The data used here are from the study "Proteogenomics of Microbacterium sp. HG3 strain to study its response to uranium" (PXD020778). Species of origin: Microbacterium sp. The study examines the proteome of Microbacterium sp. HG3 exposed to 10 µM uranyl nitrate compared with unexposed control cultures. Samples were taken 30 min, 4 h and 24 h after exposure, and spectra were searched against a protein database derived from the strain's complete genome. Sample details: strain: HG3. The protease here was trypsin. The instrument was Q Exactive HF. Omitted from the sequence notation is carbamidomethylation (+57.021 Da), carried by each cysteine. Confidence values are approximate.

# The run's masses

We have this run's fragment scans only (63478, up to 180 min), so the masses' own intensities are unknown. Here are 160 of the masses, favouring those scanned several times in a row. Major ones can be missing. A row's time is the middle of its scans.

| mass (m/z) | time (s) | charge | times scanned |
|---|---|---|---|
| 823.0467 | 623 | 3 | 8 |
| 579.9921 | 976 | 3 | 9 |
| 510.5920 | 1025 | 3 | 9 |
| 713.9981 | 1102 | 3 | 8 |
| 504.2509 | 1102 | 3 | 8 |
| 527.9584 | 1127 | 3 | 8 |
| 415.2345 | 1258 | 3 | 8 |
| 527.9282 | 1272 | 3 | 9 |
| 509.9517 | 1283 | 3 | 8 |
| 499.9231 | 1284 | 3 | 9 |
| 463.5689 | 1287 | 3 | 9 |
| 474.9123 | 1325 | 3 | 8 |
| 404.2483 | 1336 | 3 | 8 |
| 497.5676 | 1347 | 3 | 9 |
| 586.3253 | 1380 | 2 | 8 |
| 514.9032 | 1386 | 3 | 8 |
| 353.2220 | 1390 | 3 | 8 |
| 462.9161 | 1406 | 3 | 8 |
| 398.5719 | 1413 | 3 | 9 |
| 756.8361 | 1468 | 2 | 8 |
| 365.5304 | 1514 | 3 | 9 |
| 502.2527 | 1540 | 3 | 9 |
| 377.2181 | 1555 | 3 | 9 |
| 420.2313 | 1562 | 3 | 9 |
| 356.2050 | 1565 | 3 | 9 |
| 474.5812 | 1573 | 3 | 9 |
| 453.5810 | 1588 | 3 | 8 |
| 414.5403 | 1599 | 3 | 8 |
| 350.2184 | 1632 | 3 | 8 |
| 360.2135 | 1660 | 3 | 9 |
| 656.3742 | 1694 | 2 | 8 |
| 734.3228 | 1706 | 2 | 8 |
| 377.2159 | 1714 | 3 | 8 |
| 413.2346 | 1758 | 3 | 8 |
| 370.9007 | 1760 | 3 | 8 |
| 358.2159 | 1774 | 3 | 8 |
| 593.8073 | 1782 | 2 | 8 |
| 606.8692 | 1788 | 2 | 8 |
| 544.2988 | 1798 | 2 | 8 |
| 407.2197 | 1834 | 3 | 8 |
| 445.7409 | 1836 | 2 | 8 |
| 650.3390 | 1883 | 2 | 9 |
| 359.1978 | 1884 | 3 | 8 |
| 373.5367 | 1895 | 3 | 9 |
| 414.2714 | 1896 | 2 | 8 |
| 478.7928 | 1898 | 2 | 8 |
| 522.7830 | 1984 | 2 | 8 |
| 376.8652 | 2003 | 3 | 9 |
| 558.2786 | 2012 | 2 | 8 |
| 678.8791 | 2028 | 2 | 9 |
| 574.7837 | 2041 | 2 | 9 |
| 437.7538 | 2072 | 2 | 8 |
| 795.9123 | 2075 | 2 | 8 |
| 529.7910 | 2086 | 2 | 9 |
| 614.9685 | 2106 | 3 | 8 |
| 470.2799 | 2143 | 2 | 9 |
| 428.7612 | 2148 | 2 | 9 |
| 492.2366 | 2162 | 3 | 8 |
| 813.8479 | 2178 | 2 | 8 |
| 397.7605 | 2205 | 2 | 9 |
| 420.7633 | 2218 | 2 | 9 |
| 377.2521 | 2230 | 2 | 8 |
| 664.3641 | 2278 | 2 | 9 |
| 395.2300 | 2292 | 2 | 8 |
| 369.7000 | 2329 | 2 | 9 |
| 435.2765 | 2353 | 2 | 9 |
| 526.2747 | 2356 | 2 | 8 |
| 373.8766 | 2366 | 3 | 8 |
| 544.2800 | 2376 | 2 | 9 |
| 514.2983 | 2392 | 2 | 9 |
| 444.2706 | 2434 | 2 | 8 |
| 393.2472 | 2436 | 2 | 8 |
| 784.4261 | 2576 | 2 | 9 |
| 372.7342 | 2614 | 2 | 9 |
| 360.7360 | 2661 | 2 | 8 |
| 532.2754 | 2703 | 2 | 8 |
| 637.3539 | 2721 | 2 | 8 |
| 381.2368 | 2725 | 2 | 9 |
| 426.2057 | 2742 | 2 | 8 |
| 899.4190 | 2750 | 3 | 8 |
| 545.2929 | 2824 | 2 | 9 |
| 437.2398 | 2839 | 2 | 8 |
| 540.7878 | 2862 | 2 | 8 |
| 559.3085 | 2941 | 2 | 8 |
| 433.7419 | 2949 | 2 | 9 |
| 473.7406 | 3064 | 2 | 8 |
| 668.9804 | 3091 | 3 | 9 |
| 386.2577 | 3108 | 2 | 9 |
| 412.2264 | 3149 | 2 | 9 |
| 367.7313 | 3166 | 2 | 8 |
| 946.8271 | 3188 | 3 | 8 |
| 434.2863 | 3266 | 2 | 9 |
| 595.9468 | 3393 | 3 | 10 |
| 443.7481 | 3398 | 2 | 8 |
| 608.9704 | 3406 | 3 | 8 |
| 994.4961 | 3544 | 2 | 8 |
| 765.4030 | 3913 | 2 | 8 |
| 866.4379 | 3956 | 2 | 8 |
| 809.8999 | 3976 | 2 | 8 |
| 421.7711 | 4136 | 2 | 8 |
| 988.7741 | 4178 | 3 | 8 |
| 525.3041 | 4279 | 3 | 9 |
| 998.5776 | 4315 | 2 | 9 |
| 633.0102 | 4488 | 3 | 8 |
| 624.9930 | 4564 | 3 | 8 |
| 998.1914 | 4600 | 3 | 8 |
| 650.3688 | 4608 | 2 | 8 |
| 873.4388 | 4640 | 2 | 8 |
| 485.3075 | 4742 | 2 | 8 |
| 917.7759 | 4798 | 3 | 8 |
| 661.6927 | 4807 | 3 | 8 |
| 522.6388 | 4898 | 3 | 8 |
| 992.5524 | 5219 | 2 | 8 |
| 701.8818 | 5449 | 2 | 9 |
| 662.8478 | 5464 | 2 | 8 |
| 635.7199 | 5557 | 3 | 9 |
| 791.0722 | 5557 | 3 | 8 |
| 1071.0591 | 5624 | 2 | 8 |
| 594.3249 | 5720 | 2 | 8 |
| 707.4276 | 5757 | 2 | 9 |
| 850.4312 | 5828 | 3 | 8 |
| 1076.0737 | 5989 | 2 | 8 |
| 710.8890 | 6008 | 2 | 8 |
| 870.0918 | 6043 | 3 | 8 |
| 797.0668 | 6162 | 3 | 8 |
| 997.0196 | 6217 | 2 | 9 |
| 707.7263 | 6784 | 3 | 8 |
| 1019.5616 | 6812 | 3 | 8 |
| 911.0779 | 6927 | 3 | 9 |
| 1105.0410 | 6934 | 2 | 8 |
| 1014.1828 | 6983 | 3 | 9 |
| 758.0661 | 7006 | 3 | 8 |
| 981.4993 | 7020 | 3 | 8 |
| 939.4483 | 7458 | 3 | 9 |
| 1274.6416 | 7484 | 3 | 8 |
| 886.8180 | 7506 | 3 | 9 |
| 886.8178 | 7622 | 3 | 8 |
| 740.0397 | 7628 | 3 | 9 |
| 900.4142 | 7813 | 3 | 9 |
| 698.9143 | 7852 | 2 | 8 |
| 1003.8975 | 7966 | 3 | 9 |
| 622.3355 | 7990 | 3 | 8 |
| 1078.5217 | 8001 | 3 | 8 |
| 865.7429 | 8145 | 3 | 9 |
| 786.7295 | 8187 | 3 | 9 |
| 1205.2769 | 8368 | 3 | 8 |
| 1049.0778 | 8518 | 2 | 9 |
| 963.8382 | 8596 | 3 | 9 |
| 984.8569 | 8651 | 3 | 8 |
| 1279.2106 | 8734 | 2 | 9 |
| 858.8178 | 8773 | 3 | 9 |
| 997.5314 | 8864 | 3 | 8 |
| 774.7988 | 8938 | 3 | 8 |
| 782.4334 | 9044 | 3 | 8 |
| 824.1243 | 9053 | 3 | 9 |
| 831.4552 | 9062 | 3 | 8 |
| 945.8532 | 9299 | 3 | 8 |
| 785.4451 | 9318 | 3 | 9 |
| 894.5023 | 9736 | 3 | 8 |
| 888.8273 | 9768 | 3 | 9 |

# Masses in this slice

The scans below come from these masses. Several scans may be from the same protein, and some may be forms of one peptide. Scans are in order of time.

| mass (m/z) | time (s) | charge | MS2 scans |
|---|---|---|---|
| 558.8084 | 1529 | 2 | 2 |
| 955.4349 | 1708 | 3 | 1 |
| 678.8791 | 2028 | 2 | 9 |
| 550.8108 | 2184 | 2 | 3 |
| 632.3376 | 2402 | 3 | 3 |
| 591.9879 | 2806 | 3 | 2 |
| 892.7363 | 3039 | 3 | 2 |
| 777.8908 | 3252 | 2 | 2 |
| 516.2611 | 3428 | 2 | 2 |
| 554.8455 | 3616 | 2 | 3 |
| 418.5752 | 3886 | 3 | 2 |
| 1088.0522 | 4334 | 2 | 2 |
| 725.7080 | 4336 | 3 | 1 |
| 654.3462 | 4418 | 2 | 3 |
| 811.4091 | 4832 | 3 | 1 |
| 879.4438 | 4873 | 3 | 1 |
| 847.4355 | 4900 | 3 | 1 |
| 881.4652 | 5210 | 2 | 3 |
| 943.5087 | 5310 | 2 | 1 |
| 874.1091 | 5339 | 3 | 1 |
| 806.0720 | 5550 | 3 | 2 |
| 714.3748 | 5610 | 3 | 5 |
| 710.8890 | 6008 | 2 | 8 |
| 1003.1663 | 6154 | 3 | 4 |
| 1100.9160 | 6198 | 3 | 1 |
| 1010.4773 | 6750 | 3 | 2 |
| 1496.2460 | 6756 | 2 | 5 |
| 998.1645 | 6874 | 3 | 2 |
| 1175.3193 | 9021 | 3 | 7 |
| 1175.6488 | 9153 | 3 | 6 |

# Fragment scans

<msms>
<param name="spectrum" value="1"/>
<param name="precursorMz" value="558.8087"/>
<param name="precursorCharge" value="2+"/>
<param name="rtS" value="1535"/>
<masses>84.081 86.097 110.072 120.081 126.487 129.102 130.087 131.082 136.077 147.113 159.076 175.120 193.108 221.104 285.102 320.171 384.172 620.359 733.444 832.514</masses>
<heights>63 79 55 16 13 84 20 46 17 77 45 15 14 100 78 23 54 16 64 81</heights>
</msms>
Annotated peaks: 147.113 [y1 +K] | 620.359 [y6] | 733.444 [y7 +L] | 832.514 [y8 +V] | 285.102 [b2 +M[Oxidation]H] | 384.172 [b3 +V] | 129.102 [y1-H2O] | 130.087 [y1-NH3] | 221.104 [b2-CH4SO] | 320.171 [b3-CH4SO] | 84.081 [immonium K-NH3] | 86.097 [immonium L/I] | 110.072 [immonium H]
Best match: M[Oxidation]HVLSVSSLK
Estimated confidence: 90%
Source protein: ParA family protein (NMQ05_07075, A0ACD4BA50, Microbacterium maritypicum)

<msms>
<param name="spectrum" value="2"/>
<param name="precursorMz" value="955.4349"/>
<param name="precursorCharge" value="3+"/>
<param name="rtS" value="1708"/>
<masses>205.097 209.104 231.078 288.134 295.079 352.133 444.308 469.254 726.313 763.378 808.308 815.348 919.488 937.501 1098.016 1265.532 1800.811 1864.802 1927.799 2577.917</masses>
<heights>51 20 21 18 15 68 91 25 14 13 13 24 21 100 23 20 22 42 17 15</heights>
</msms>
Annotated peaks: 444.308 [y3 +LRR] | 937.501 [y8] | 469.254 [y8 2+] | 205.097 [b2 +GF] | 352.133 [b3 +M[Oxidation]] | 808.308 [b7] | 1927.799 [b17] | 919.488 [y8-H2O] | 288.134 [b3-CH4SO] | 815.348 [b8-CH4SO] | 1265.532 [b12-CH4SO] | 209.104 [internal-AH] | 295.079 [internal-M[Oxidation]M[Oxidation]]
Best match: GFM[Oxidation]M[Oxidation]TAHAYTADQNLQDGPHSDLRR
Estimated confidence: 60%
Source protein: Type I glyceraldehyde-3-phosphate dehydrogenase (gap, A0ACD4B9X8, Microbacterium maritypicum), if the peptide is right

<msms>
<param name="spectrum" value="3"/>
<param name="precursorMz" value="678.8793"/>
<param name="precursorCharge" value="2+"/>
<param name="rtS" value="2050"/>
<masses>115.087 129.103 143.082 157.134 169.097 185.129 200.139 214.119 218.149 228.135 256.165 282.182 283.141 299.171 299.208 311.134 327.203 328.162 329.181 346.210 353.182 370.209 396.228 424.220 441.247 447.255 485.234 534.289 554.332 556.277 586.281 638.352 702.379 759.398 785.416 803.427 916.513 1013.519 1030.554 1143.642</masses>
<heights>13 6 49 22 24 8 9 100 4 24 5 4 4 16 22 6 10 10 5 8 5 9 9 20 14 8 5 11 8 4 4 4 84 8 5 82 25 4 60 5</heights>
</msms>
Annotated peaks: 218.149 [y2 +AK] | 346.210 [y4 +GA] | 447.255 [y5 +T] | 534.289 [y6 +S] | 702.379 [y8 +PA] | 803.427 [y9 +T] | 916.513 [y10 +I] | 1030.554 [y11 +N] | 1143.642 [y12 +I] | 143.082 [b2 +AA] | 214.119 [b3 +A] | 327.203 [b4 +I] | 441.247 [b5 +N] | 554.332 [b6 +I] | 129.103 [y1-H2O] | 200.139 [y2-H2O] | 329.181 [y4-NH3] | 785.416 [y9-H2O] | 1013.519 [y11-NH3] | 424.220 [b5-NH3] | 638.352 [b7-NH3] | 115.087 [a2] | 299.208 [a4] | 157.134 [internal-AI-CO] | 169.097 [internal-PA] | 185.129 [internal-AI] | 228.135 [internal-IN] | 256.165 [internal-AAI] | 299.171 [internal-AIN] | 370.209 [internal-AAIN] | 485.234 [internal-PASTGA]
Best match: AAAINITPASTGAAK
Estimated confidence: 99%
Source protein: Type I glyceraldehyde-3-phosphate dehydrogenase (gap, A0ACD4B9X8, Microbacterium maritypicum)

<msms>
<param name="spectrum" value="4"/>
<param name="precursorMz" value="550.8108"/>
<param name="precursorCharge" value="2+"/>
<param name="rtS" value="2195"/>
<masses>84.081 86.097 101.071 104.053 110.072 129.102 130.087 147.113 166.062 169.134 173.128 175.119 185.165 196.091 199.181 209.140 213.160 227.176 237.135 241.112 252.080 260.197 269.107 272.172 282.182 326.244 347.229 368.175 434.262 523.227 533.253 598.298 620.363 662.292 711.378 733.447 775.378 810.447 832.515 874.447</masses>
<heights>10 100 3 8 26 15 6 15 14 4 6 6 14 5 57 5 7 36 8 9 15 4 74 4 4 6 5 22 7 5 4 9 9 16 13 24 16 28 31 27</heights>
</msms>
Against scan 1, this peptide measures about 16.00 Da lighter. Recurring here: scan 1's y1, y6, y7 and y8. Shifted by that mass: that scan's b2 to 269.107, b3 to 368.175.
Annotated peaks: 147.113 [y1 +K] | 260.197 [y2 +L] | 347.229 [y3 +S] | 434.262 [y4 +S] | 620.363 [y6 +SV] | 733.447 [y7 +L] | 832.515 [y8 +V] | 269.107 [b2 +MH] | 368.175 [b3 +V] | 129.102 [y1-H2O] | 130.087 [y1-NH3] | 241.112 [a2] | 185.165 [internal-VL-CO] | 209.140 [internal-HV-CO] | 213.160 [internal-VL] | 237.135 [internal-HV] | 84.081 [immonium K-NH3] | 86.097 [immonium L/I] | 104.053 [immonium M] | 110.072 [immonium H]
Best match: MHVLSVSSLK
Estimated confidence: 99%
Source protein: ParA family protein (NMQ05_07075, A0ACD4BA50, Microbacterium maritypicum)
Further peaks fit a co-eluting peptide: IIVIEM[Oxidation]NPR, 2+, precursor 550.81. Ions: 175.119 [y1] | 227.176 [b2] | 272.172 [y2] | 326.244 [b3] | 533.253 [y4] | 662.292 [y5] | 775.378 [y6] | 874.447 [y7]

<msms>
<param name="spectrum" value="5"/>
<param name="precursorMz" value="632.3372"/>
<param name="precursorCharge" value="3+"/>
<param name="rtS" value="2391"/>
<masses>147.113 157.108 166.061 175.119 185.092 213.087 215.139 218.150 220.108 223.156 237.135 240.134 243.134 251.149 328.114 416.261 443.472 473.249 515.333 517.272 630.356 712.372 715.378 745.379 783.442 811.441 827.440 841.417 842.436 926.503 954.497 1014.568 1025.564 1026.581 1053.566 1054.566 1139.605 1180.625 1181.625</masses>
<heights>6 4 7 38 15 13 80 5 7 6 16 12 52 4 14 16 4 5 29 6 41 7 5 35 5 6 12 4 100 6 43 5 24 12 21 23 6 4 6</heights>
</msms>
Annotated peaks: 175.119 [y1 +R] | 416.261 [y3 +LQ] | 515.333 [y4 +V] | 630.356 [y5 +D] | 745.379 [y6 +D] | 842.436 [y7 +P] | 1180.625 [y11] | 243.134 [b2 +LE] | 715.378 [b6] | 954.497 [b9 +PAA] | 1053.566 [b10 +V] | 157.108 [y1-H2O] | 215.139 [a2] | 926.503 [a9] | 185.092 [internal-PD-CO] | 213.087 [internal-PD] | 240.134 [internal-PAA] | 328.114 [internal-PDD] | 473.249 [internal-TQSR] | 1054.566 [b10 13C] | 1181.625 [y11 13C]
Best match: LETQSRPAAVPDDVLQR
Estimated confidence: 99%

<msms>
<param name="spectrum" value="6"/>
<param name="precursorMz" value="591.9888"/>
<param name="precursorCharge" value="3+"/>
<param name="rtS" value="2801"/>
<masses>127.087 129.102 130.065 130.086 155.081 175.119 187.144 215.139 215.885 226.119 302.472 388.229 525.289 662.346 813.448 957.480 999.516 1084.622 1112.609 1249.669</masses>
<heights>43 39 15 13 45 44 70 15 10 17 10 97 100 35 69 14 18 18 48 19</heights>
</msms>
Annotated peaks: 175.119 [y1 +R] | 388.229 [y4 +GVG] | 525.289 [y5 +H] | 662.346 [y6 +H] | 215.139 [b2 +TL] | 813.448 [b7] | 999.516 [b8 +W] | 1112.609 [b9 +L] | 1249.669 [b10 +H] | 187.144 [a2]
Best match: TLLVRDDWLHHGVGR
Estimated confidence: 99%
Source protein: Amino-acid N-acetyltransferase (NMQ05_15685, A0ACD4B4W9, Microbacterium maritypicum)

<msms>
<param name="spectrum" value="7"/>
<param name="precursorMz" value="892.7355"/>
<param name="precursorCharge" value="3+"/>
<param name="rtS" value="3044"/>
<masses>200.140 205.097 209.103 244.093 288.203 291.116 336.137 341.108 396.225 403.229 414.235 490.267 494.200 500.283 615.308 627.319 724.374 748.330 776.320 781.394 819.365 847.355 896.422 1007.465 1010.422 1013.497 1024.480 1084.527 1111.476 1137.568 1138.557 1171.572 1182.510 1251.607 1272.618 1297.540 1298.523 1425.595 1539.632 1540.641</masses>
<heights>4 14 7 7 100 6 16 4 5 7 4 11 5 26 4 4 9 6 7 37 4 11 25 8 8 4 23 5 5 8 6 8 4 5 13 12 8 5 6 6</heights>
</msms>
Annotated peaks: 288.203 [y2 +LR] | 403.229 [y3 +D] | 490.267 [y4 +S] | 627.319 [y5 +H] | 724.374 [y6 +P] | 781.394 [y7 +G] | 896.422 [y8 +D] | 1024.480 [y9 +Q] | 1137.568 [y10 +L] | 1251.607 [y11 +N] | 205.097 [b2 +GF] | 336.137 [b3 +M] | 776.320 [b7] | 847.355 [b8 +A] | 1010.422 [b9 +Y] | 1111.476 [b10 +T] | 1182.510 [b11 +A] | 1297.540 [b12 +D] | 1425.595 [b13 +Q] | 1539.632 [b14 +N] | 748.330 [a7] | 819.365 [a8] | 209.103 [internal-AH] | 244.093 [internal-DQ] | 1540.641 [b14 13C]
Best match: GFMMTAHAYTADQNLQDGPHSDLR
Estimated confidence: 99%
Source protein: Type I glyceraldehyde-3-phosphate dehydrogenase (gap, A0ACD4B9X8, Microbacterium maritypicum)

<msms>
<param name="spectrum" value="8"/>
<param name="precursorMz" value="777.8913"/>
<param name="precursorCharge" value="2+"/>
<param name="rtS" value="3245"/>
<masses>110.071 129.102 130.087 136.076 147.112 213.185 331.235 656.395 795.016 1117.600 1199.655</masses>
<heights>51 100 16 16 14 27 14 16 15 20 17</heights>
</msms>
Annotated peaks: 147.112 [y1 +K] | 331.235 [y3 +LA] | 656.395 [y6 +PID] | 1199.655 [y11] | 129.102 [y1-H2O] | 130.087 [y1-NH3] | 110.071 [immonium H]
Best match: MSHGCVNLPIDLAK
Estimated confidence: 90%
Source protein: L,D-transpeptidase (PWF71_04850, A0AAJ5VD39, Microbacterium maritypicum)

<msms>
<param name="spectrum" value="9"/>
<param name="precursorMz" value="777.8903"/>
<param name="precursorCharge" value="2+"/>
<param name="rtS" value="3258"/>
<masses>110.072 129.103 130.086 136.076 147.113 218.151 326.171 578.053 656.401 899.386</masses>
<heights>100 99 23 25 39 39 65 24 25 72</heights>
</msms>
Annotated peaks: 147.113 [y1 +K] | 218.151 [y2 +A] | 656.401 [y6] | 899.386 [b8] | 129.103 [y1-H2O] | 130.086 [y1-NH3] | 326.171 [internal-PID] | 110.072 [immonium H]
Best match: MSHGCVNLPIDLAK
Estimated confidence: 60%
Source protein: L,D-transpeptidase (PWF71_04850, A0AAJ5VD39, Microbacterium maritypicum), if the peptide is right

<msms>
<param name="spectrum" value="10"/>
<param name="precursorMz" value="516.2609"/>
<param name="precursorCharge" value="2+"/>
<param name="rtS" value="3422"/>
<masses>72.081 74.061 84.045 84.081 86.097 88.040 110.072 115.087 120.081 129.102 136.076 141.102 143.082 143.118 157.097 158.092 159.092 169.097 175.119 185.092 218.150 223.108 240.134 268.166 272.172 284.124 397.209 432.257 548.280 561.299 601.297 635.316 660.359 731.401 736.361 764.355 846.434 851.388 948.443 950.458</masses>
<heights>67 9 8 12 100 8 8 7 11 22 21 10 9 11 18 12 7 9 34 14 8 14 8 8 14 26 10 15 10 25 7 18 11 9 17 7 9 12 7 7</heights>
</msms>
Annotated peaks: 218.150 [y2 +AK] | 548.280 [y5 +SGW] | 635.316 [y6 +S] | 736.361 [y7 +T] | 397.209 [b4] | 129.102 [y1-H2O] | 84.045 [a1] | 268.166 [a3] | 74.061 [immonium T] | 84.081 [immonium K-NH3] | 86.097 [immonium L/I] | 159.092 [immonium W]
Best match: [Gln->pyro-Glu]-QAITSSGWAK
Estimated confidence: 90%
Source protein: ParA family protein (NMQ05_07075, A0ACD4BA50, Microbacterium maritypicum)

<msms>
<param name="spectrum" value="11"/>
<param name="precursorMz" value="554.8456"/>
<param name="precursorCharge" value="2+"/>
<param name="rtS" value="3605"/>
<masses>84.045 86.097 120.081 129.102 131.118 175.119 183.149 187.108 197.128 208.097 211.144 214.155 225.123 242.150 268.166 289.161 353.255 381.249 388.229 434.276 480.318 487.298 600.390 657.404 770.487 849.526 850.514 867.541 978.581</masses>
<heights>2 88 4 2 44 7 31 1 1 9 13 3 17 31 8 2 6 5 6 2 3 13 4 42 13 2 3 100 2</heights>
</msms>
Annotated peaks: 175.119 [y1 +R] | 289.161 [y2 +N] | 388.229 [y3 +V] | 487.298 [y4 +V] | 657.404 [y6 +GI] | 770.487 [y7 +L] | 867.541 [y8 +P] | 434.276 [y8 2+] | 242.150 [b2 +LQ] | 850.514 [y8-NH3] | 978.581 [y9-NH3] | 225.123 [b2-NH3] | 214.155 [a2] | 183.149 [internal-PL-CO] | 211.144 [internal-PL] | 268.166 [internal-PLG] | 381.249 [internal-PLGI] | 480.318 [internal-PLGIV] | 84.045 [immonium Q-NH3] | 86.097 [immonium L/I]
Best match: LQPLGIVVNR
Estimated confidence: 99%
Source protein: ParA family protein (NMQ05_07075, A0ACD4BA50, Microbacterium maritypicum)

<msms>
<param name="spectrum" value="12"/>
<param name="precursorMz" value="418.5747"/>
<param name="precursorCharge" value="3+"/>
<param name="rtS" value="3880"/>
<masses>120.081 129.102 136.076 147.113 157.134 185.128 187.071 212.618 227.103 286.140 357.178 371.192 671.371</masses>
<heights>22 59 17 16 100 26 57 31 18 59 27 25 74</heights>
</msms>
Annotated peaks: 147.113 [y1 +K] | 671.371 [y6] | 185.128 [b2 +AI] | 371.192 [b4 +GE] | 129.102 [y1-H2O] | 157.134 [a2] | 187.071 [internal-GE] | 227.103 [internal-PE] | 286.140 [internal-GEV]
Best match: AIGEVLPELQGK
Estimated confidence: 90%
Source protein: Type I glyceraldehyde-3-phosphate dehydrogenase (gap, A0ACD4B9X8, Microbacterium maritypicum)

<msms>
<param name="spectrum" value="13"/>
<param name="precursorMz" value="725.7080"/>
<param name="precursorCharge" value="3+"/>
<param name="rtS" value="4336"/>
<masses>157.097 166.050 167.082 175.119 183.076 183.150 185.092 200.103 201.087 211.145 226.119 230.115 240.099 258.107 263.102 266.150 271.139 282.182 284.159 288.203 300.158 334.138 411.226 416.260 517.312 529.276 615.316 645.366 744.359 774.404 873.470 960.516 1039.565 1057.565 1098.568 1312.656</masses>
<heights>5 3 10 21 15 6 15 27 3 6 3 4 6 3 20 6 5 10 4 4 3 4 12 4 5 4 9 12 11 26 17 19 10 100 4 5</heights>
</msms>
Annotated peaks: 175.119 [y1 +R] | 288.203 [y2 +L] | 416.260 [y3 +Q] | 517.312 [y4 +T] | 645.366 [y5 +Q] | 774.404 [y6 +E] | 873.470 [y7 +V] | 960.516 [y8 +S] | 1057.565 [y9 +P] | 529.276 [y9 2+] | 263.102 [b2 +FD] | 334.138 [b3 +A] | 615.316 [b6 +PLA] | 744.359 [b7 +E] | 1039.565 [y9-H2O] | 157.097 [internal-PS-CO] | 167.082 [internal-PS-H2O] | 183.076 [internal-AE-H2O] | 183.150 [internal-PL-CO] | 185.092 [internal-PS] | 201.087 [internal-AE] | 211.145 [internal-PL] | 230.115 [internal-QT] | 240.099 [internal-EQ-H2O] | 258.107 [internal-EQ] | 266.150 [internal-SVP-H2O] | 282.182 [internal-APL] | 284.159 [internal-SVP] | 411.226 [internal-PLAE]
Best match: FDAPLAETSSVPSVEQTQLR
Estimated confidence: 90%

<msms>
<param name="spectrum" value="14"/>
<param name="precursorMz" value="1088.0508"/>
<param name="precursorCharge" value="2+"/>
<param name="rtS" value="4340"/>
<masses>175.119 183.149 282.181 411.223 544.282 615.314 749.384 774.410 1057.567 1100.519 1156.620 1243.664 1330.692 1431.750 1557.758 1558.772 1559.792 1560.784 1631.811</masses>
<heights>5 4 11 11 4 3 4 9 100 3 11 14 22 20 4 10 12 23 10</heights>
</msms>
The same neutral mass as scan 13, in a different charge state and at about the same time. Shared peaks include scan 13's b6, y1, y6 and y9.
Annotated peaks: 175.119 [y1 +R] | 774.410 [y6] | 1057.567 [y9 +PSV] | 1156.620 [y10 +V] | 1243.664 [y11 +S] | 1330.692 [y12 +S] | 1431.750 [y13 +T] | 1560.784 [y14 +E] | 1631.811 [y15 +A] | 544.282 [b5] | 615.314 [b6 +A] | 1100.519 [b11-H2O] | 282.181 [internal-APL] | 411.223 [internal-PLAE]
Best match: FDAPLAETSSVPSVEQTQLR
Estimated confidence: 90%

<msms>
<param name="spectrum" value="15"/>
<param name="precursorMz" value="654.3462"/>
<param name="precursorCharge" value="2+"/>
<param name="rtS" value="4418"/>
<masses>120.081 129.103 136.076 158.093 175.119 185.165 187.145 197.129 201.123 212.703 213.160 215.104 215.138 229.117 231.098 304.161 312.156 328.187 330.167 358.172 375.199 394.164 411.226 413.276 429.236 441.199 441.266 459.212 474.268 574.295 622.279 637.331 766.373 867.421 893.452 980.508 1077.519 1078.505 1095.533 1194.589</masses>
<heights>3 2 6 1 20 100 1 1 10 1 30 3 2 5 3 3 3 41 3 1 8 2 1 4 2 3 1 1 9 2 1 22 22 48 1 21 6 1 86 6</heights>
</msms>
Annotated peaks: 175.119 [y1 +R] | 304.161 [y2 +E] | 375.199 [y3 +A] | 474.268 [y4 +V] | 637.331 [y5 +Y] | 766.373 [y6 +E] | 867.421 [y7 +T] | 980.508 [y8 +L] | 1095.533 [y9 +D] | 213.160 [b2 +LV] | 328.187 [b3 +D] | 158.093 [y1-NH3] | 358.172 [y3-NH3] | 1077.519 [y9-H2O] | 1078.505 [y9-NH3] | 185.165 [a2] | 187.145 [internal-LT-CO] | 197.129 [internal-LT-H2O] | 201.123 [internal-DL-CO] | 215.104 [internal-VD] | 215.138 [internal-LT] | 229.117 [internal-DL] | 231.098 [internal-TE] | 312.156 [internal-DLT-H2O] | 330.167 [internal-DLT] | 394.164 [internal-TEY] | 429.236 [internal-VDLT] | 459.212 [internal-DLTE] | 136.076 [immonium Y]
Best match: LVDLTEYVAER
Estimated confidence: 99%
Source protein: Type I glyceraldehyde-3-phosphate dehydrogenase (gap, A0ACD4B9X8, Microbacterium maritypicum)

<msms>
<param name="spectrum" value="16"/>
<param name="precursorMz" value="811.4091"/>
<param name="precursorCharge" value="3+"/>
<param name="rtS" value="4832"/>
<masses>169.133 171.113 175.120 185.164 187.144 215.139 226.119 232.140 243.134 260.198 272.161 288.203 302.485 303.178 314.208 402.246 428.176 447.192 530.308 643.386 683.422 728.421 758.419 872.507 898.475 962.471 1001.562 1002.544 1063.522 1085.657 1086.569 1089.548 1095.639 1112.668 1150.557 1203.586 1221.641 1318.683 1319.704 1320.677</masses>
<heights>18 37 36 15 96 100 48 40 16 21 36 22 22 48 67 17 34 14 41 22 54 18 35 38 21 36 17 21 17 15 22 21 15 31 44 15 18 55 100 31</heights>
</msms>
Annotated peaks: 175.120 [y1 +R] | 232.140 [y2 +G] | 303.178 [y3 +A] | 402.246 [y4 +V] | 530.308 [y5 +Q] | 643.386 [y6 +I] | 758.419 [y7 +D] | 962.471 [y9 +GM[Oxidation]] | 1063.522 [y10 +T] | 1150.557 [y11 +S] | 215.139 [b2 +TL] | 314.208 [b3 +V] | 898.475 [y9-CH4SO] | 187.144 [a2] | 171.113 [internal-VA] | 226.119 [internal-PQ] | 428.176 [internal-DPQS]
Best match: TLVVDLDPQSDVSTGM[Oxidation]DIQVAGR
Estimated confidence: 90%
Source protein: ParA family protein (NMQ05_07075, A0ACD4BA50, Microbacterium maritypicum)

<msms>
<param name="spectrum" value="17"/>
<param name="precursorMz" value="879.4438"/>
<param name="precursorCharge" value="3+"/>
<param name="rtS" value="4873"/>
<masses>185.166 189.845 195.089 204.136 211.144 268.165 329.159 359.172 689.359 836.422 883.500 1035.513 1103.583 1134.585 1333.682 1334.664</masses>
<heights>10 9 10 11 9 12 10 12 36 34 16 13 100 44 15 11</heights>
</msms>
Annotated peaks: 689.359 [y7] | 836.422 [y8 +F] | 1103.583 [y11 +PGL] | 1333.682 [y13 +TE] | 359.172 [b3 +TAW] | 268.165 [internal-PGL] | 329.159 [internal-AWA]
Best match: TAWAASDRVM[Oxidation]VVTEPGLFSVAAADR
Estimated confidence: 60%
Source protein: ParA family protein (NMQ05_07075, A0ACD4BA50, Microbacterium maritypicum), if the peptide is right

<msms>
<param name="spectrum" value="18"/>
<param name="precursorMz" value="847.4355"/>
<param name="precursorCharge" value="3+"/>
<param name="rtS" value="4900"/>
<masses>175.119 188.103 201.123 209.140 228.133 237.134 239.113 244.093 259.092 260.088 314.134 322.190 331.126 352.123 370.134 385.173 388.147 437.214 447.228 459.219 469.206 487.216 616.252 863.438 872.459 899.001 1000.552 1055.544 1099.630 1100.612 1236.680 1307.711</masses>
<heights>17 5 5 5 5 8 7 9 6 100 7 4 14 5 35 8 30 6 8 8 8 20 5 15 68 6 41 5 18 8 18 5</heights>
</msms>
Annotated peaks: 175.119 [y1 +R] | 447.228 [y4 +GNT] | 872.459 [y8] | 1000.552 [y9 +K] | 1099.630 [y10 +V] | 1236.680 [y11 +H] | 1307.711 [y12 +A] | 260.088 [b3 +SGD] | 331.126 [b4 +A] | 388.147 [b5 +G] | 487.216 [b6 +V] | 616.252 [b7 +E] | 370.134 [b5-H2O] | 469.206 [b6-H2O] | 459.219 [a6] | 209.140 [internal-HV-CO] | 228.133 [internal-AGV] | 237.134 [internal-HV] | 244.093 [internal-GDA] | 259.092 [internal-EE] | 322.190 [internal-LAH] | 437.214 [internal-DLAH]
Best match: SGDAGVEEFLDLAHVKPNTLGNTR
Estimated confidence: 90%
Source protein: Amino-acid N-acetyltransferase (NMQ05_15685, A0ACD4B4W9, Microbacterium maritypicum)

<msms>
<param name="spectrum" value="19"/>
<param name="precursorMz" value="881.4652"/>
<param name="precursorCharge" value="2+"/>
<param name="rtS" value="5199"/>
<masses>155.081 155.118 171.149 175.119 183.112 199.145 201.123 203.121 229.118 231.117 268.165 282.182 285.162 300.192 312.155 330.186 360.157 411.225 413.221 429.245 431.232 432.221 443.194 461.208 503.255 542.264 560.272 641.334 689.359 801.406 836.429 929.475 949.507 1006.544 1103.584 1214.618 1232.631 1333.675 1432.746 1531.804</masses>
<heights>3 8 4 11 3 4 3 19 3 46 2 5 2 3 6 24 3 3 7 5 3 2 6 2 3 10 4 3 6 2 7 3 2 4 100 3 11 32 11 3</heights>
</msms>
Annotated peaks: 175.119 [y1 +R] | 432.221 [y4 +AAD] | 503.255 [y5 +A] | 689.359 [y7 +SV] | 836.429 [y8 +F] | 949.507 [y9 +L] | 1006.544 [y10 +G] | 1103.584 [y11 +P] | 1232.631 [y12 +E] | 1333.675 [y13 +T] | 1432.746 [y14 +V] | 1531.804 [y15 +V] | 231.117 [b2 +VM] | 330.186 [b3 +V] | 1214.618 [y12-H2O] | 641.334 [b6-H2O] | 203.121 [a2] | 155.081 [internal-PG] | 171.149 [internal-VV-CO] | 183.112 [internal-VT-H2O] | 199.145 [internal-VV] | 201.123 [internal-VT] | 268.165 [internal-PGL] | 282.182 [internal-VVT-H2O] | 300.192 [internal-VVT] | 431.232 [internal-MVVT]
Best match: VMVVTEPGLFSVAAADR
Estimated confidence: 99%
Source protein: ParA family protein (NMQ05_07075, A0ACD4BA50, Microbacterium maritypicum)

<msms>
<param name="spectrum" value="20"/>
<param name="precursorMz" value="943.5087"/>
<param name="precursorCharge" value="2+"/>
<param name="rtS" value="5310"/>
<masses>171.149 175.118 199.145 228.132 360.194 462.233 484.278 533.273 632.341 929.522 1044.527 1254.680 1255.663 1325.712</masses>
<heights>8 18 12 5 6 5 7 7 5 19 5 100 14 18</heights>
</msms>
Annotated peaks: 175.118 [y1 +R] | 360.194 [y3 +AN] | 929.522 [y10] | 1044.527 [y11 +D] | 1254.680 [y13 +PL] | 1325.712 [y14 +A] | 199.145 [b2 +VV] | 632.341 [b7] | 171.149 [a2]
Best match: VVFSGAAPLDGALASAVANR
Estimated confidence: 90%

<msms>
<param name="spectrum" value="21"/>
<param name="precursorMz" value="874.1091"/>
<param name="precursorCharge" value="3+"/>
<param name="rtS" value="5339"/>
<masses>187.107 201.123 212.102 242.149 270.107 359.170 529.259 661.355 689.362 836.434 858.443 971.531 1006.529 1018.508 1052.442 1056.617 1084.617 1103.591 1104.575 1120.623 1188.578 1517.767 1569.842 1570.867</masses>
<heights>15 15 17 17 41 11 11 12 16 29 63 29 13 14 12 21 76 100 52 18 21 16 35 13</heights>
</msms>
Relative to scan 19, this peptide measures about 858.39 Da heavier. The peaks in common include that scan's y7, y8, y10 and y11. Shifted by that mass: scan 19's b3 to 1188.578 (b11 here).
Annotated peaks: 689.362 [y7] | 836.434 [y8 +F] | 1006.529 [y10 +GL] | 1103.591 [y11 +P] | 359.170 [b3 +TAW] | 1188.578 [b11] | 1517.767 [b14 +VTE] | 242.149 [internal-VAA]
Best match: TAWAASDRVMVVTEPGLFSVAAADR
Estimated confidence: 90%
Source protein: ParA family protein (NMQ05_07075, A0ACD4BA50, Microbacterium maritypicum)

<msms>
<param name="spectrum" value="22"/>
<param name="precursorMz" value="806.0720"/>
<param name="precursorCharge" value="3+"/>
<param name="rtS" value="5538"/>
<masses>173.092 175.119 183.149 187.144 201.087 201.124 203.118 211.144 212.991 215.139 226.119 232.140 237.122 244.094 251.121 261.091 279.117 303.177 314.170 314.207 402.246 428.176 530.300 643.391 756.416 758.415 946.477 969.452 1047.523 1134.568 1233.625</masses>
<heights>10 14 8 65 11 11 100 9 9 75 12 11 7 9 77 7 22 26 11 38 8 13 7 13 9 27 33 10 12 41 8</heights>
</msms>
Compared with scan 16, this peptide measures about 16.01 Da lighter. Recurring here: scan 16's b3, y1, y2, y3, y4, y5, y6 and y7. Moved by the same mass: scan 16's y9 to 946.477, y10 to 1047.523.
Annotated peaks: 175.119 [y1 +R] | 232.140 [y2 +G] | 303.177 [y3 +A] | 402.246 [y4 +V] | 530.300 [y5 +Q] | 643.391 [y6 +I] | 758.415 [y7 +D] | 946.477 [y9 +GM] | 1047.523 [y10 +T] | 1233.625 [y12 +VS] | 215.139 [b2 +TL] | 314.207 [b3 +V] | 756.416 [b7] | 187.144 [a2] | 226.119 [internal-PQ] | 314.170 [internal-VVD] | 428.176 [internal-DPQS]
Best match: TLVVDLDPQSDVSTGMDIQVAGR
Estimated confidence: 99%
Source protein: ParA family protein (NMQ05_07075, A0ACD4BA50, Microbacterium maritypicum)

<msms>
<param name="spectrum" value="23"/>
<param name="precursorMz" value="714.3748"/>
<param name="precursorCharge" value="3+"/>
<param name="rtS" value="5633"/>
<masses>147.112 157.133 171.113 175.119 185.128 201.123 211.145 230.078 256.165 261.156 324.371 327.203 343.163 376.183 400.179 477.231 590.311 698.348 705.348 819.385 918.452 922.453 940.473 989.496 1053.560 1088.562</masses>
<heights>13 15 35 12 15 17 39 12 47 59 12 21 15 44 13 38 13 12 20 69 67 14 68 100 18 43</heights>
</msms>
Annotated peaks: 147.112 [y1 +K] | 261.156 [y2 +N] | 376.183 [y3 +D] | 477.231 [y4 +T] | 590.311 [y5 +L] | 705.348 [y6 +D] | 819.385 [y7 +N] | 918.452 [y8 +V] | 989.496 [y9 +A] | 1088.562 [y10 +V] | 256.165 [b3 +AAL] | 327.203 [b4 +A] | 698.348 [b8] | 940.473 [b10 +LE] | 1053.560 [b11 +I] | 157.133 [internal-AL-CO] | 171.113 [internal-VA] | 185.128 [internal-AL] | 230.078 [internal-ND] | 343.163 [internal-NDL]
Best match: AALAQGADLEIVAVNDLTDNK
Estimated confidence: 50%
Other possibilities: AALAQGADIEIVAVNDLTDNK (50%)
Source protein: Type I glyceraldehyde-3-phosphate dehydrogenase (gap, A0ACD4B9X8, Microbacterium maritypicum)

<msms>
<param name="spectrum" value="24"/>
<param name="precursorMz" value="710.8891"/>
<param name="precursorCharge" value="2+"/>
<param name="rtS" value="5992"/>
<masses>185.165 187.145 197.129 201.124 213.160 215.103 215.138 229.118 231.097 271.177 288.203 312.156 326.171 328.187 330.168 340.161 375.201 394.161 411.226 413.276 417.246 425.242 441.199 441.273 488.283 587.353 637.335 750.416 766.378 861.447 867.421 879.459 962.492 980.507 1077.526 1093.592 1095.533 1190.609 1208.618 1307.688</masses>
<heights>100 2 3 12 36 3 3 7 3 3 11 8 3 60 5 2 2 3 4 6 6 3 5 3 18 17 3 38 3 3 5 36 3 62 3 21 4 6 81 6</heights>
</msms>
Annotated peaks: 288.203 [y2 +RL] | 417.246 [y3 +E] | 488.283 [y4 +A] | 587.353 [y5 +V] | 750.416 [y6 +Y] | 879.459 [y7 +E] | 980.507 [y8 +T] | 1093.592 [y9 +L] | 1208.618 [y10 +D] | 1307.688 [y11 +V] | 213.160 [b2 +LV] | 328.187 [b3 +D] | 441.273 [b4 +L] | 271.177 [y2-NH3] | 861.447 [y7-H2O] | 962.492 [y8-H2O] | 1190.609 [y10-H2O] | 185.165 [a2] | 413.276 [a4] | 187.145 [internal-LT-CO] | 197.129 [internal-LT-H2O] | 201.124 [internal-DL-CO] | 215.103 [internal-VD] | 215.138 [internal-LT] | 229.118 [internal-DL] | 231.097 [internal-TE] | 312.156 [internal-DLT-H2O] | 330.168 [internal-DLT] | 394.161 [internal-TEY]
Best match: LVDLTEYVAERL
Estimated confidence: 50%
Other possibilities: LVDLTEYVAERI (50%)
Source protein: Type I glyceraldehyde-3-phosphate dehydrogenase (gap, A0ACD4B9X8, Microbacterium maritypicum)

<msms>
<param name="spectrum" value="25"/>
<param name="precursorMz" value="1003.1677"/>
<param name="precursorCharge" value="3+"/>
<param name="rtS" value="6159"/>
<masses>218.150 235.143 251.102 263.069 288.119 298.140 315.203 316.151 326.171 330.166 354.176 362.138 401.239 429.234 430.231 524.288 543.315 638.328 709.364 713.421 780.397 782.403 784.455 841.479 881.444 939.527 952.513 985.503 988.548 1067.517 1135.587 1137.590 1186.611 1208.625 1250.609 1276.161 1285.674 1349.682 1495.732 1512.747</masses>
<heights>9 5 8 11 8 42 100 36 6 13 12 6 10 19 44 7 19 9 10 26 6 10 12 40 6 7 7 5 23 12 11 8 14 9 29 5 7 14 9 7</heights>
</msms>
Annotated peaks: 218.150 [y2 +AK] | 315.203 [y3 +P] | 430.231 [y4 +D] | 543.315 [y5 +I] | 713.421 [y7 +GI] | 784.455 [y8 +A] | 841.479 [y9 +G] | 988.548 [y10 +F] | 1135.587 [y11 +M[Oxidation]] | 1250.609 [y12 +D] | 1349.682 [y13 +V] | 1512.747 [y14 +Y] | 316.151 [b3 +VSE] | 429.234 [b4 +L] | 782.403 [b8] | 952.513 [b10 +GL] | 1137.590 [b12 +NA] | 1208.625 [b13 +A] | 1495.732 [b16 +TGE] | 1186.611 [y12-CH4SO] | 1285.674 [y13-CH4SO] | 298.140 [b3-H2O] | 401.239 [a4] | 263.069 [internal-DM[Oxidation]] | 288.119 [internal-TGE] | 326.171 [internal-IDP] | 330.166 [internal-SEL] | 354.176 [internal-PAGQ] | 362.138 [internal-VDM[Oxidation]]
Best match: VSELPAGQGLNAATGEYVDM[Oxidation]FGAGIIDPAK
Estimated confidence: 99%

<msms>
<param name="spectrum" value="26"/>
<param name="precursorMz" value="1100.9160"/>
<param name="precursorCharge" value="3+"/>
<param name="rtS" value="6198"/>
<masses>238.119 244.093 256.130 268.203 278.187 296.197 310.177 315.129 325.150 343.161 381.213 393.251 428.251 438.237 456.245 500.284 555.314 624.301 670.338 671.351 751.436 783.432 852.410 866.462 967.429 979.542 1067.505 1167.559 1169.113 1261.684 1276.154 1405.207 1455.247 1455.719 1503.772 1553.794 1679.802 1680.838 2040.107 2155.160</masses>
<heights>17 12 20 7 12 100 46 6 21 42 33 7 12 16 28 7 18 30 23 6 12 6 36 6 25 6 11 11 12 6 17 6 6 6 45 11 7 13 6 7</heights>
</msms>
Annotated peaks: 310.177 [y2 +YK] | 381.213 [y3 +A] | 624.301 [y5 +NE] | 852.410 [y7 +EV] | 967.429 [y8 +D] | 1167.559 [y10 +TV] | 296.197 [b3 +VPV] | 393.251 [b4 +P] | 751.436 [b8] | 278.187 [b3-H2O] | 268.203 [a3] | 238.119 [internal-PTG-H2O] | 244.093 [internal-EN] | 256.130 [internal-PTG] | 315.129 [internal-NEA] | 325.150 [internal-EVN-H2O] | 343.161 [internal-EVN] | 428.251 [internal-NLTV] | 456.245 [internal-PTGSI] | 555.314 [internal-PTGSIV]
Best match: VPVPTGSIVDLTLITDRENLTVDEVNEAYK
Estimated confidence: 90%
Source protein: Type I glyceraldehyde-3-phosphate dehydrogenase (gap, A0ACD4B9X8, Microbacterium maritypicum)

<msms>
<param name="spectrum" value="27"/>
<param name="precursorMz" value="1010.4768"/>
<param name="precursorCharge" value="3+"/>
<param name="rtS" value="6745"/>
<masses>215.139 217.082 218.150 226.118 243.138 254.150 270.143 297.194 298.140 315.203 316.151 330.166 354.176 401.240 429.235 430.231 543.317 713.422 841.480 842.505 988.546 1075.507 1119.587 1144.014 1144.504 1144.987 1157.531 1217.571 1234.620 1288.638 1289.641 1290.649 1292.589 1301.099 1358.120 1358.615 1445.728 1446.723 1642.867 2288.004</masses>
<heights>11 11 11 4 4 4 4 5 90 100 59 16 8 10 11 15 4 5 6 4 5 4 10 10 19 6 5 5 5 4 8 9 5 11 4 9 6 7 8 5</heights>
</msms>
Annotated peaks: 218.150 [y2 +AK] | 315.203 [y3 +P] | 430.231 [y4 +D] | 543.317 [y5 +I] | 713.422 [y7 +GI] | 841.480 [y9 +GA] | 988.546 [y10 +F] | 1119.587 [y11 +M] | 1234.620 [y12 +D] | 1301.099 [y26 2+] | 316.151 [b3 +VSE] | 429.235 [b4 +L] | 297.194 [y3-H2O] | 1292.589 [y26-NH3 2+] | 298.140 [b3-H2O] | 401.240 [a4] | 217.082 [internal-SE] | 226.118 [internal-PAG] | 330.166 [internal-SEL] | 354.176 [internal-PAGQ]
Best match: VSELPAGQGLNAATGEYVDMFGAGIIDPAK with a potassium ion in place of a proton (+37.956 Da); the site is not settled
Estimated confidence: 40%

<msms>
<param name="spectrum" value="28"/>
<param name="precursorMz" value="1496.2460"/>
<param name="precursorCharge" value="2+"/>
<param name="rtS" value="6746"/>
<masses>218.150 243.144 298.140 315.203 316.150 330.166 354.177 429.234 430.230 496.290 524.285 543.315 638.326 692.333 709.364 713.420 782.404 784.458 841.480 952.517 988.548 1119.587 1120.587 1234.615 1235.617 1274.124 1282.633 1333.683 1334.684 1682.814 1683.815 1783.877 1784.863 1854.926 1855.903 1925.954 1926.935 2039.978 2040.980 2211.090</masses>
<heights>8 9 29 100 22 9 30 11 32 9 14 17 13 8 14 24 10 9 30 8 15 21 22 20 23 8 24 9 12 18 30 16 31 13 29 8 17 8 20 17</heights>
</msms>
Against scan 25, this peptide measures about 16.00 Da lighter. Recurring here: that scan's y2, y3, y4, y5, y7, y8, y9 and y10. Shifted by that mass: scan 25's y11 to 1119.587, y12 to 1234.615, y13 to 1333.683.
Annotated peaks: 218.150 [y2 +AK] | 315.203 [y3 +P] | 430.230 [y4 +D] | 543.315 [y5 +I] | 713.420 [y7 +GI] | 784.458 [y8 +A] | 841.480 [y9 +G] | 988.548 [y10 +F] | 1119.587 [y11 +M] | 1234.615 [y12 +D] | 1333.683 [y13 +V] | 1682.814 [y16 +GEY] | 2039.978 [y20] | 316.150 [b3 +VSE] | 429.234 [b4 +L] | 782.404 [b8] | 952.517 [b10 +GL] | 298.140 [b3-H2O] | 330.166 [internal-SEL] | 354.177 [internal-PAGQ] | 524.285 [internal-PAGQGL] | 1120.587 [y11 13C] | 1235.617 [y12 13C] | 1334.684 [y13 13C] | 1683.815 [y16 13C]
Best match: VSELPAGQGLNAATGEYVDMFGAGIIDPAK
Estimated confidence: 99%

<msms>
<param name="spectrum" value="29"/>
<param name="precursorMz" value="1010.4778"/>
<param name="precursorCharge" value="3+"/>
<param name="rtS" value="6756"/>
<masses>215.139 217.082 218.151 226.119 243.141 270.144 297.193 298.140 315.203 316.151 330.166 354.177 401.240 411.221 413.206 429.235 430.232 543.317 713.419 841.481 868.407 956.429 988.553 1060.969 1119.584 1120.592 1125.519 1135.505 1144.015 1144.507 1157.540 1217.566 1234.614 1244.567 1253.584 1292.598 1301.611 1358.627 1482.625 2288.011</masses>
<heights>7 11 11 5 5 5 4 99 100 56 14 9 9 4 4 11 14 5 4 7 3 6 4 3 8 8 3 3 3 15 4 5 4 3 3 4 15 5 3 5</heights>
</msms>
Annotated peaks: 218.151 [y2 +AK] | 315.203 [y3 +P] | 430.232 [y4 +D] | 543.317 [y5 +I] | 713.419 [y7 +GI] | 841.481 [y9 +GA] | 988.553 [y10 +F] | 1119.584 [y11 +M] | 1234.614 [y12 +D] | 316.151 [b3 +VSE] | 429.235 [b4 +L] | 297.193 [y3-H2O] | 413.206 [y4-NH3] | 1292.598 [y26-NH3 2+] | 298.140 [b3-H2O] | 411.221 [b4-H2O] | 401.240 [a4] | 217.082 [internal-SE] | 226.119 [internal-PAG] | 330.166 [internal-SEL] | 354.177 [internal-PAGQ] | 1120.592 [y11 13C]
Best match: VSELPAGQGLNAATGEYVDMFGAGIIDPAK, carrying a calcium ion in place of two protons (+37.947 Da) at an undetermined site
Estimated confidence: 40%

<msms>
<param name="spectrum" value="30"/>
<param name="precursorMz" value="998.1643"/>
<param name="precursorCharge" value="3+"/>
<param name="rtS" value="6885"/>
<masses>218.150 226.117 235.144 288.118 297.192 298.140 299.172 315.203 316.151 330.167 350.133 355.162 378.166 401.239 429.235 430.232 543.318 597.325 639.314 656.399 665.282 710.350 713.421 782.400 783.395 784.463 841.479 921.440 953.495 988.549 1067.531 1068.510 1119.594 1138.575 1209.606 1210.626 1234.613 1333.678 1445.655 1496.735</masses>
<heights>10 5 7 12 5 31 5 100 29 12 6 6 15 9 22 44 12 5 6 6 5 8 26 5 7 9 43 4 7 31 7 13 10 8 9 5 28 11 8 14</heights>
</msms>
Relative to scan 28, this peptide measures about 0.99 Da heavier. Recurring here: scan 28's y5, y7, y8, y9, y10, y11, y12 and y13. Moved by the same mass: that scan's b8 to 783.395, b10 to 953.495.
Annotated peaks: 218.150 [y2 +AK] | 315.203 [y3 +P] | 430.232 [y4 +D] | 543.318 [y5 +I] | 656.399 [y6 +I] | 713.421 [y7 +G] | 784.463 [y8 +A] | 841.479 [y9 +G] | 988.549 [y10 +F] | 1119.594 [y11 +M] | 1234.613 [y12 +D] | 1333.678 [y13 +V] | 316.151 [b3 +VSE] | 429.235 [b4 +L] | 597.325 [b6 +PA] | 783.395 [b8 +GQ[Deamidated]] | 953.495 [b10 +GL] | 1067.531 [b11 +N] | 1138.575 [b12 +A] | 1209.606 [b13 +A] | 1496.735 [b16 +TGE] | 297.192 [y3-H2O] | 298.140 [b3-H2O] | 401.239 [a4] | 226.117 [internal-PAG] | 288.118 [internal-TGE] | 299.172 [internal-LNA] | 330.167 [internal-SEL] | 350.133 [internal-GEY] | 355.162 [internal-PAGQ[Deamidated]] | 378.166 [internal-YVD]
Best match: VSELPAGQ[Deamidated]GLNAATGEYVDMFGAGIIDPAK
Estimated confidence: 80%
Other possibilities: VSELPAGQGLN[Deamidated]AATGEYVDMFGAGIIDPAK (10%)

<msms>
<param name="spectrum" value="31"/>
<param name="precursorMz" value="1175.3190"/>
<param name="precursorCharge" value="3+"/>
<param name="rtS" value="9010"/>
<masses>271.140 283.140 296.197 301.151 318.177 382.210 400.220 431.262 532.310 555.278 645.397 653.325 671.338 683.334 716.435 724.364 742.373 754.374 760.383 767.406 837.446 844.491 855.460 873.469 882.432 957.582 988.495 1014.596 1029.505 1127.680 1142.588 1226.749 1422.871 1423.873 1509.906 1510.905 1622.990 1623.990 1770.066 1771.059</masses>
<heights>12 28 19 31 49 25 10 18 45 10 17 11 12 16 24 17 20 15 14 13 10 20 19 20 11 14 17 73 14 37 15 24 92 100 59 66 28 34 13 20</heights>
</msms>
Annotated peaks: 318.177 [y3 +NGK] | 431.262 [y4 +I] | 532.310 [y5 +T] | 645.397 [y6 +L] | 716.435 [y7 +A] | 844.491 [y8 +Q] | 957.582 [y9 +L] | 1014.596 [y10 +G] | 1127.680 [y11 +L] | 1226.749 [y12 +V] | 1422.871 [y14 +PV] | 1509.906 [y15 +S] | 1622.990 [y16 +L] | 1770.066 [y17 +F] | 301.151 [b3 +AQT] | 400.220 [b4 +V] | 760.383 [b8] | 873.469 [b9 +I] | 988.495 [b10 +D] | 283.140 [b3-H2O] | 382.210 [b4-H2O] | 671.338 [b7-H2O] | 742.373 [b8-H2O] | 855.460 [b9-H2O] | 271.140 [internal-AAQ] | 296.197 [internal-PVV] | 1423.873 [y14 13C] | 1510.905 [y15 13C] | 1623.990 [y16 13C] | 1771.059 [y17 13C]
Best match: AQTVSTTAIDPTVAAGAAQFLSPVVLGLQALTINGK
Estimated confidence: 99%

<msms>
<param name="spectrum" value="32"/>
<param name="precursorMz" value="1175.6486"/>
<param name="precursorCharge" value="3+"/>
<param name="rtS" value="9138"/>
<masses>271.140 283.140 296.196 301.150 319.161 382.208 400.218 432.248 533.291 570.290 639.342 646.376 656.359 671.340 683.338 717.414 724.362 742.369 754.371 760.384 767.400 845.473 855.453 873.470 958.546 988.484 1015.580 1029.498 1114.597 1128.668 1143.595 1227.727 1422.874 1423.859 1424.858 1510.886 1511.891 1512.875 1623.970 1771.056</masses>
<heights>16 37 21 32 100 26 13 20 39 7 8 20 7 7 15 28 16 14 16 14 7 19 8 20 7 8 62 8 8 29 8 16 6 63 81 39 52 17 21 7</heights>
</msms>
Compared with scan 31, the neutral mass is about 0.99 Da heavier. Shared peaks include scan 31's b3, b4, b8, b9 and b10. Shifted by that mass: that scan's y3 to 319.161, y4 to 432.248, y5 to 533.291, y6 to 646.376, y7 to 717.414.
Annotated peaks: 319.161 [y3 +N[Deamidated]GK] | 432.248 [y4 +I] | 533.291 [y5 +T] | 646.376 [y6 +L] | 717.414 [y7 +A] | 845.473 [y8 +Q] | 958.546 [y9 +L] | 1015.580 [y10 +G] | 1128.668 [y11 +L] | 1227.727 [y12 +V] | 1423.859 [y14 +PV] | 1510.886 [y15 +S] | 1623.970 [y16 +L] | 1771.056 [y17 +F] | 301.150 [b3 +AQT] | 400.218 [b4 +V] | 760.384 [b8] | 873.470 [b9 +I] | 988.484 [b10 +D] | 283.140 [b3-H2O] | 382.208 [b4-H2O] | 570.290 [b6-H2O] | 671.340 [b7-H2O] | 742.369 [b8-H2O] | 855.453 [b9-H2O] | 271.140 [internal-AAQ] | 296.196 [internal-PVV] | 1424.858 [y14 13C] | 1511.891 [y15 13C]
Best match: AQTVSTTAIDPTVAAGAAQFLSPVVLGLQALTIN[Deamidated]GK
Estimated confidence: 95%

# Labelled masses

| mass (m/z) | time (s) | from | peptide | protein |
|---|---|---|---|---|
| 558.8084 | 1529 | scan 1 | M[Oxidation]HVLSVSSLK | ParA family protein (A0ACD4BA50) |
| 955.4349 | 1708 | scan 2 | GFM[Oxidation]M[Oxidation]TAHAYTADQNLQDGPHSDLRR (uncertain) | gap, if the peptide is right |
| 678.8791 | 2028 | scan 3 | AAAINITPASTGAAK | gap |
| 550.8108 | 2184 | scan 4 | MHVLSVSSLK | ParA family protein (A0ACD4BA50) |
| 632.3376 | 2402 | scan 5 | LETQSRPAAVPDDVLQR | - |
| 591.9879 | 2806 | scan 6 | TLLVRDDWLHHGVGR | Amino-acid N-acetyltransferase (A0ACD4B4W9) |
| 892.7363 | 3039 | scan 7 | GFMMTAHAYTADQNLQDGPHSDLR | gap |
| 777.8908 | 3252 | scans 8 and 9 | MSHGCVNLPIDLAK | L,D-transpeptidase (A0AAJ5VD39) |
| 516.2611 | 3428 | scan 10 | [Gln->pyro-Glu]-QAITSSGWAK | ParA family protein (A0ACD4BA50) |
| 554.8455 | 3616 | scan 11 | LQPLGIVVNR | ParA family protein (A0ACD4BA50) |
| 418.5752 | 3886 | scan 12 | AIGEVLPELQGK | gap |
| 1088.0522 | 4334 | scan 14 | FDAPLAETSSVPSVEQTQLR | - |
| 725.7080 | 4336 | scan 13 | FDAPLAETSSVPSVEQTQLR | - |
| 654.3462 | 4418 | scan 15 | LVDLTEYVAER | gap |
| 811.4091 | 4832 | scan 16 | TLVVDLDPQSDVSTGM[Oxidation]DIQVAGR | ParA family protein (A0ACD4BA50) |
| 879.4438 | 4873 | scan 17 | TAWAASDRVM[Oxidation]VVTEPGLFSVAAADR (uncertain) | ParA family protein (A0ACD4BA50), if the peptide is right |
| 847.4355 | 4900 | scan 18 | SGDAGVEEFLDLAHVKPNTLGNTR | Amino-acid N-acetyltransferase (A0ACD4B4W9) |
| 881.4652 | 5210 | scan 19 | VMVVTEPGLFSVAAADR | ParA family protein (A0ACD4BA50) |
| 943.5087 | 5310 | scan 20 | VVFSGAAPLDGALASAVANR | - |
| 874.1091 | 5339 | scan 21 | TAWAASDRVMVVTEPGLFSVAAADR | ParA family protein (A0ACD4BA50) |
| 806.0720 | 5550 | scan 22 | TLVVDLDPQSDVSTGMDIQVAGR | ParA family protein (A0ACD4BA50) |
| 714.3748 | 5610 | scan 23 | AALAQGADLEIVAVNDLTDNK (I or L uncertain) | gap |
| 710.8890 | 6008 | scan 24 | LVDLTEYVAERL (I or L uncertain) | gap |
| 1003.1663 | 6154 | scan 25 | VSELPAGQGLNAATGEYVDM[Oxidation]FGAGIIDPAK | - |
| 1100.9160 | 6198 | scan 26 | VPVPTGSIVDLTLITDRENLTVDEVNEAYK | gap |
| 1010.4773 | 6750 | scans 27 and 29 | VSELPAGQGLNAATGEYVDMFGAGIIDPAK and a potassium ion in place of a proton (+37.956 Da), position not fixed by the fragments (only a guess) | - |
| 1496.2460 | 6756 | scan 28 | VSELPAGQGLNAATGEYVDMFGAGIIDPAK | - |
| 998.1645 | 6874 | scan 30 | VSELPAGQ[Deamidated]GLNAATGEYVDMFGAGIIDPAK (site uncertain) | - |
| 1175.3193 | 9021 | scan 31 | AQTVSTTAIDPTVAAGAAQFLSPVVLGLQALTINGK | - |
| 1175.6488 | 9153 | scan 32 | AQTVSTTAIDPTVAAGAAQFLSPVVLGLQALTIN[Deamidated]GK | - |

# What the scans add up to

- Scans 1, 4, 10, 11, 16, 19, 21 and 22: 6 peptides of ParA family protein (NMQ05_07075, A0ACD4BA50, Microbacterium maritypicum). These scans cover residues 1-10, 33-55, 72-81, 140-164 and 180-189 of its 270 residues. Scan 17 may belong here too.
- Scans 3, 7, 12, 15, 23, 24 and 26: 7 peptides of Type I glyceraldehyde-3-phosphate dehydrogenase (gap, A0ACD4B9X8, Microbacterium maritypicum). These scans cover residues 20-40, 174-197, 201-227, 235-264 and 325-336 of its 336 residues. Scan 2 may belong here too.
- Scans 6 and 18: 2 peptides of Amino-acid N-acetyltransferase (NMQ05_15685, A0ACD4B4W9, Microbacterium maritypicum). These scans cover residues 72-86 and 138-161 of its 166 residues.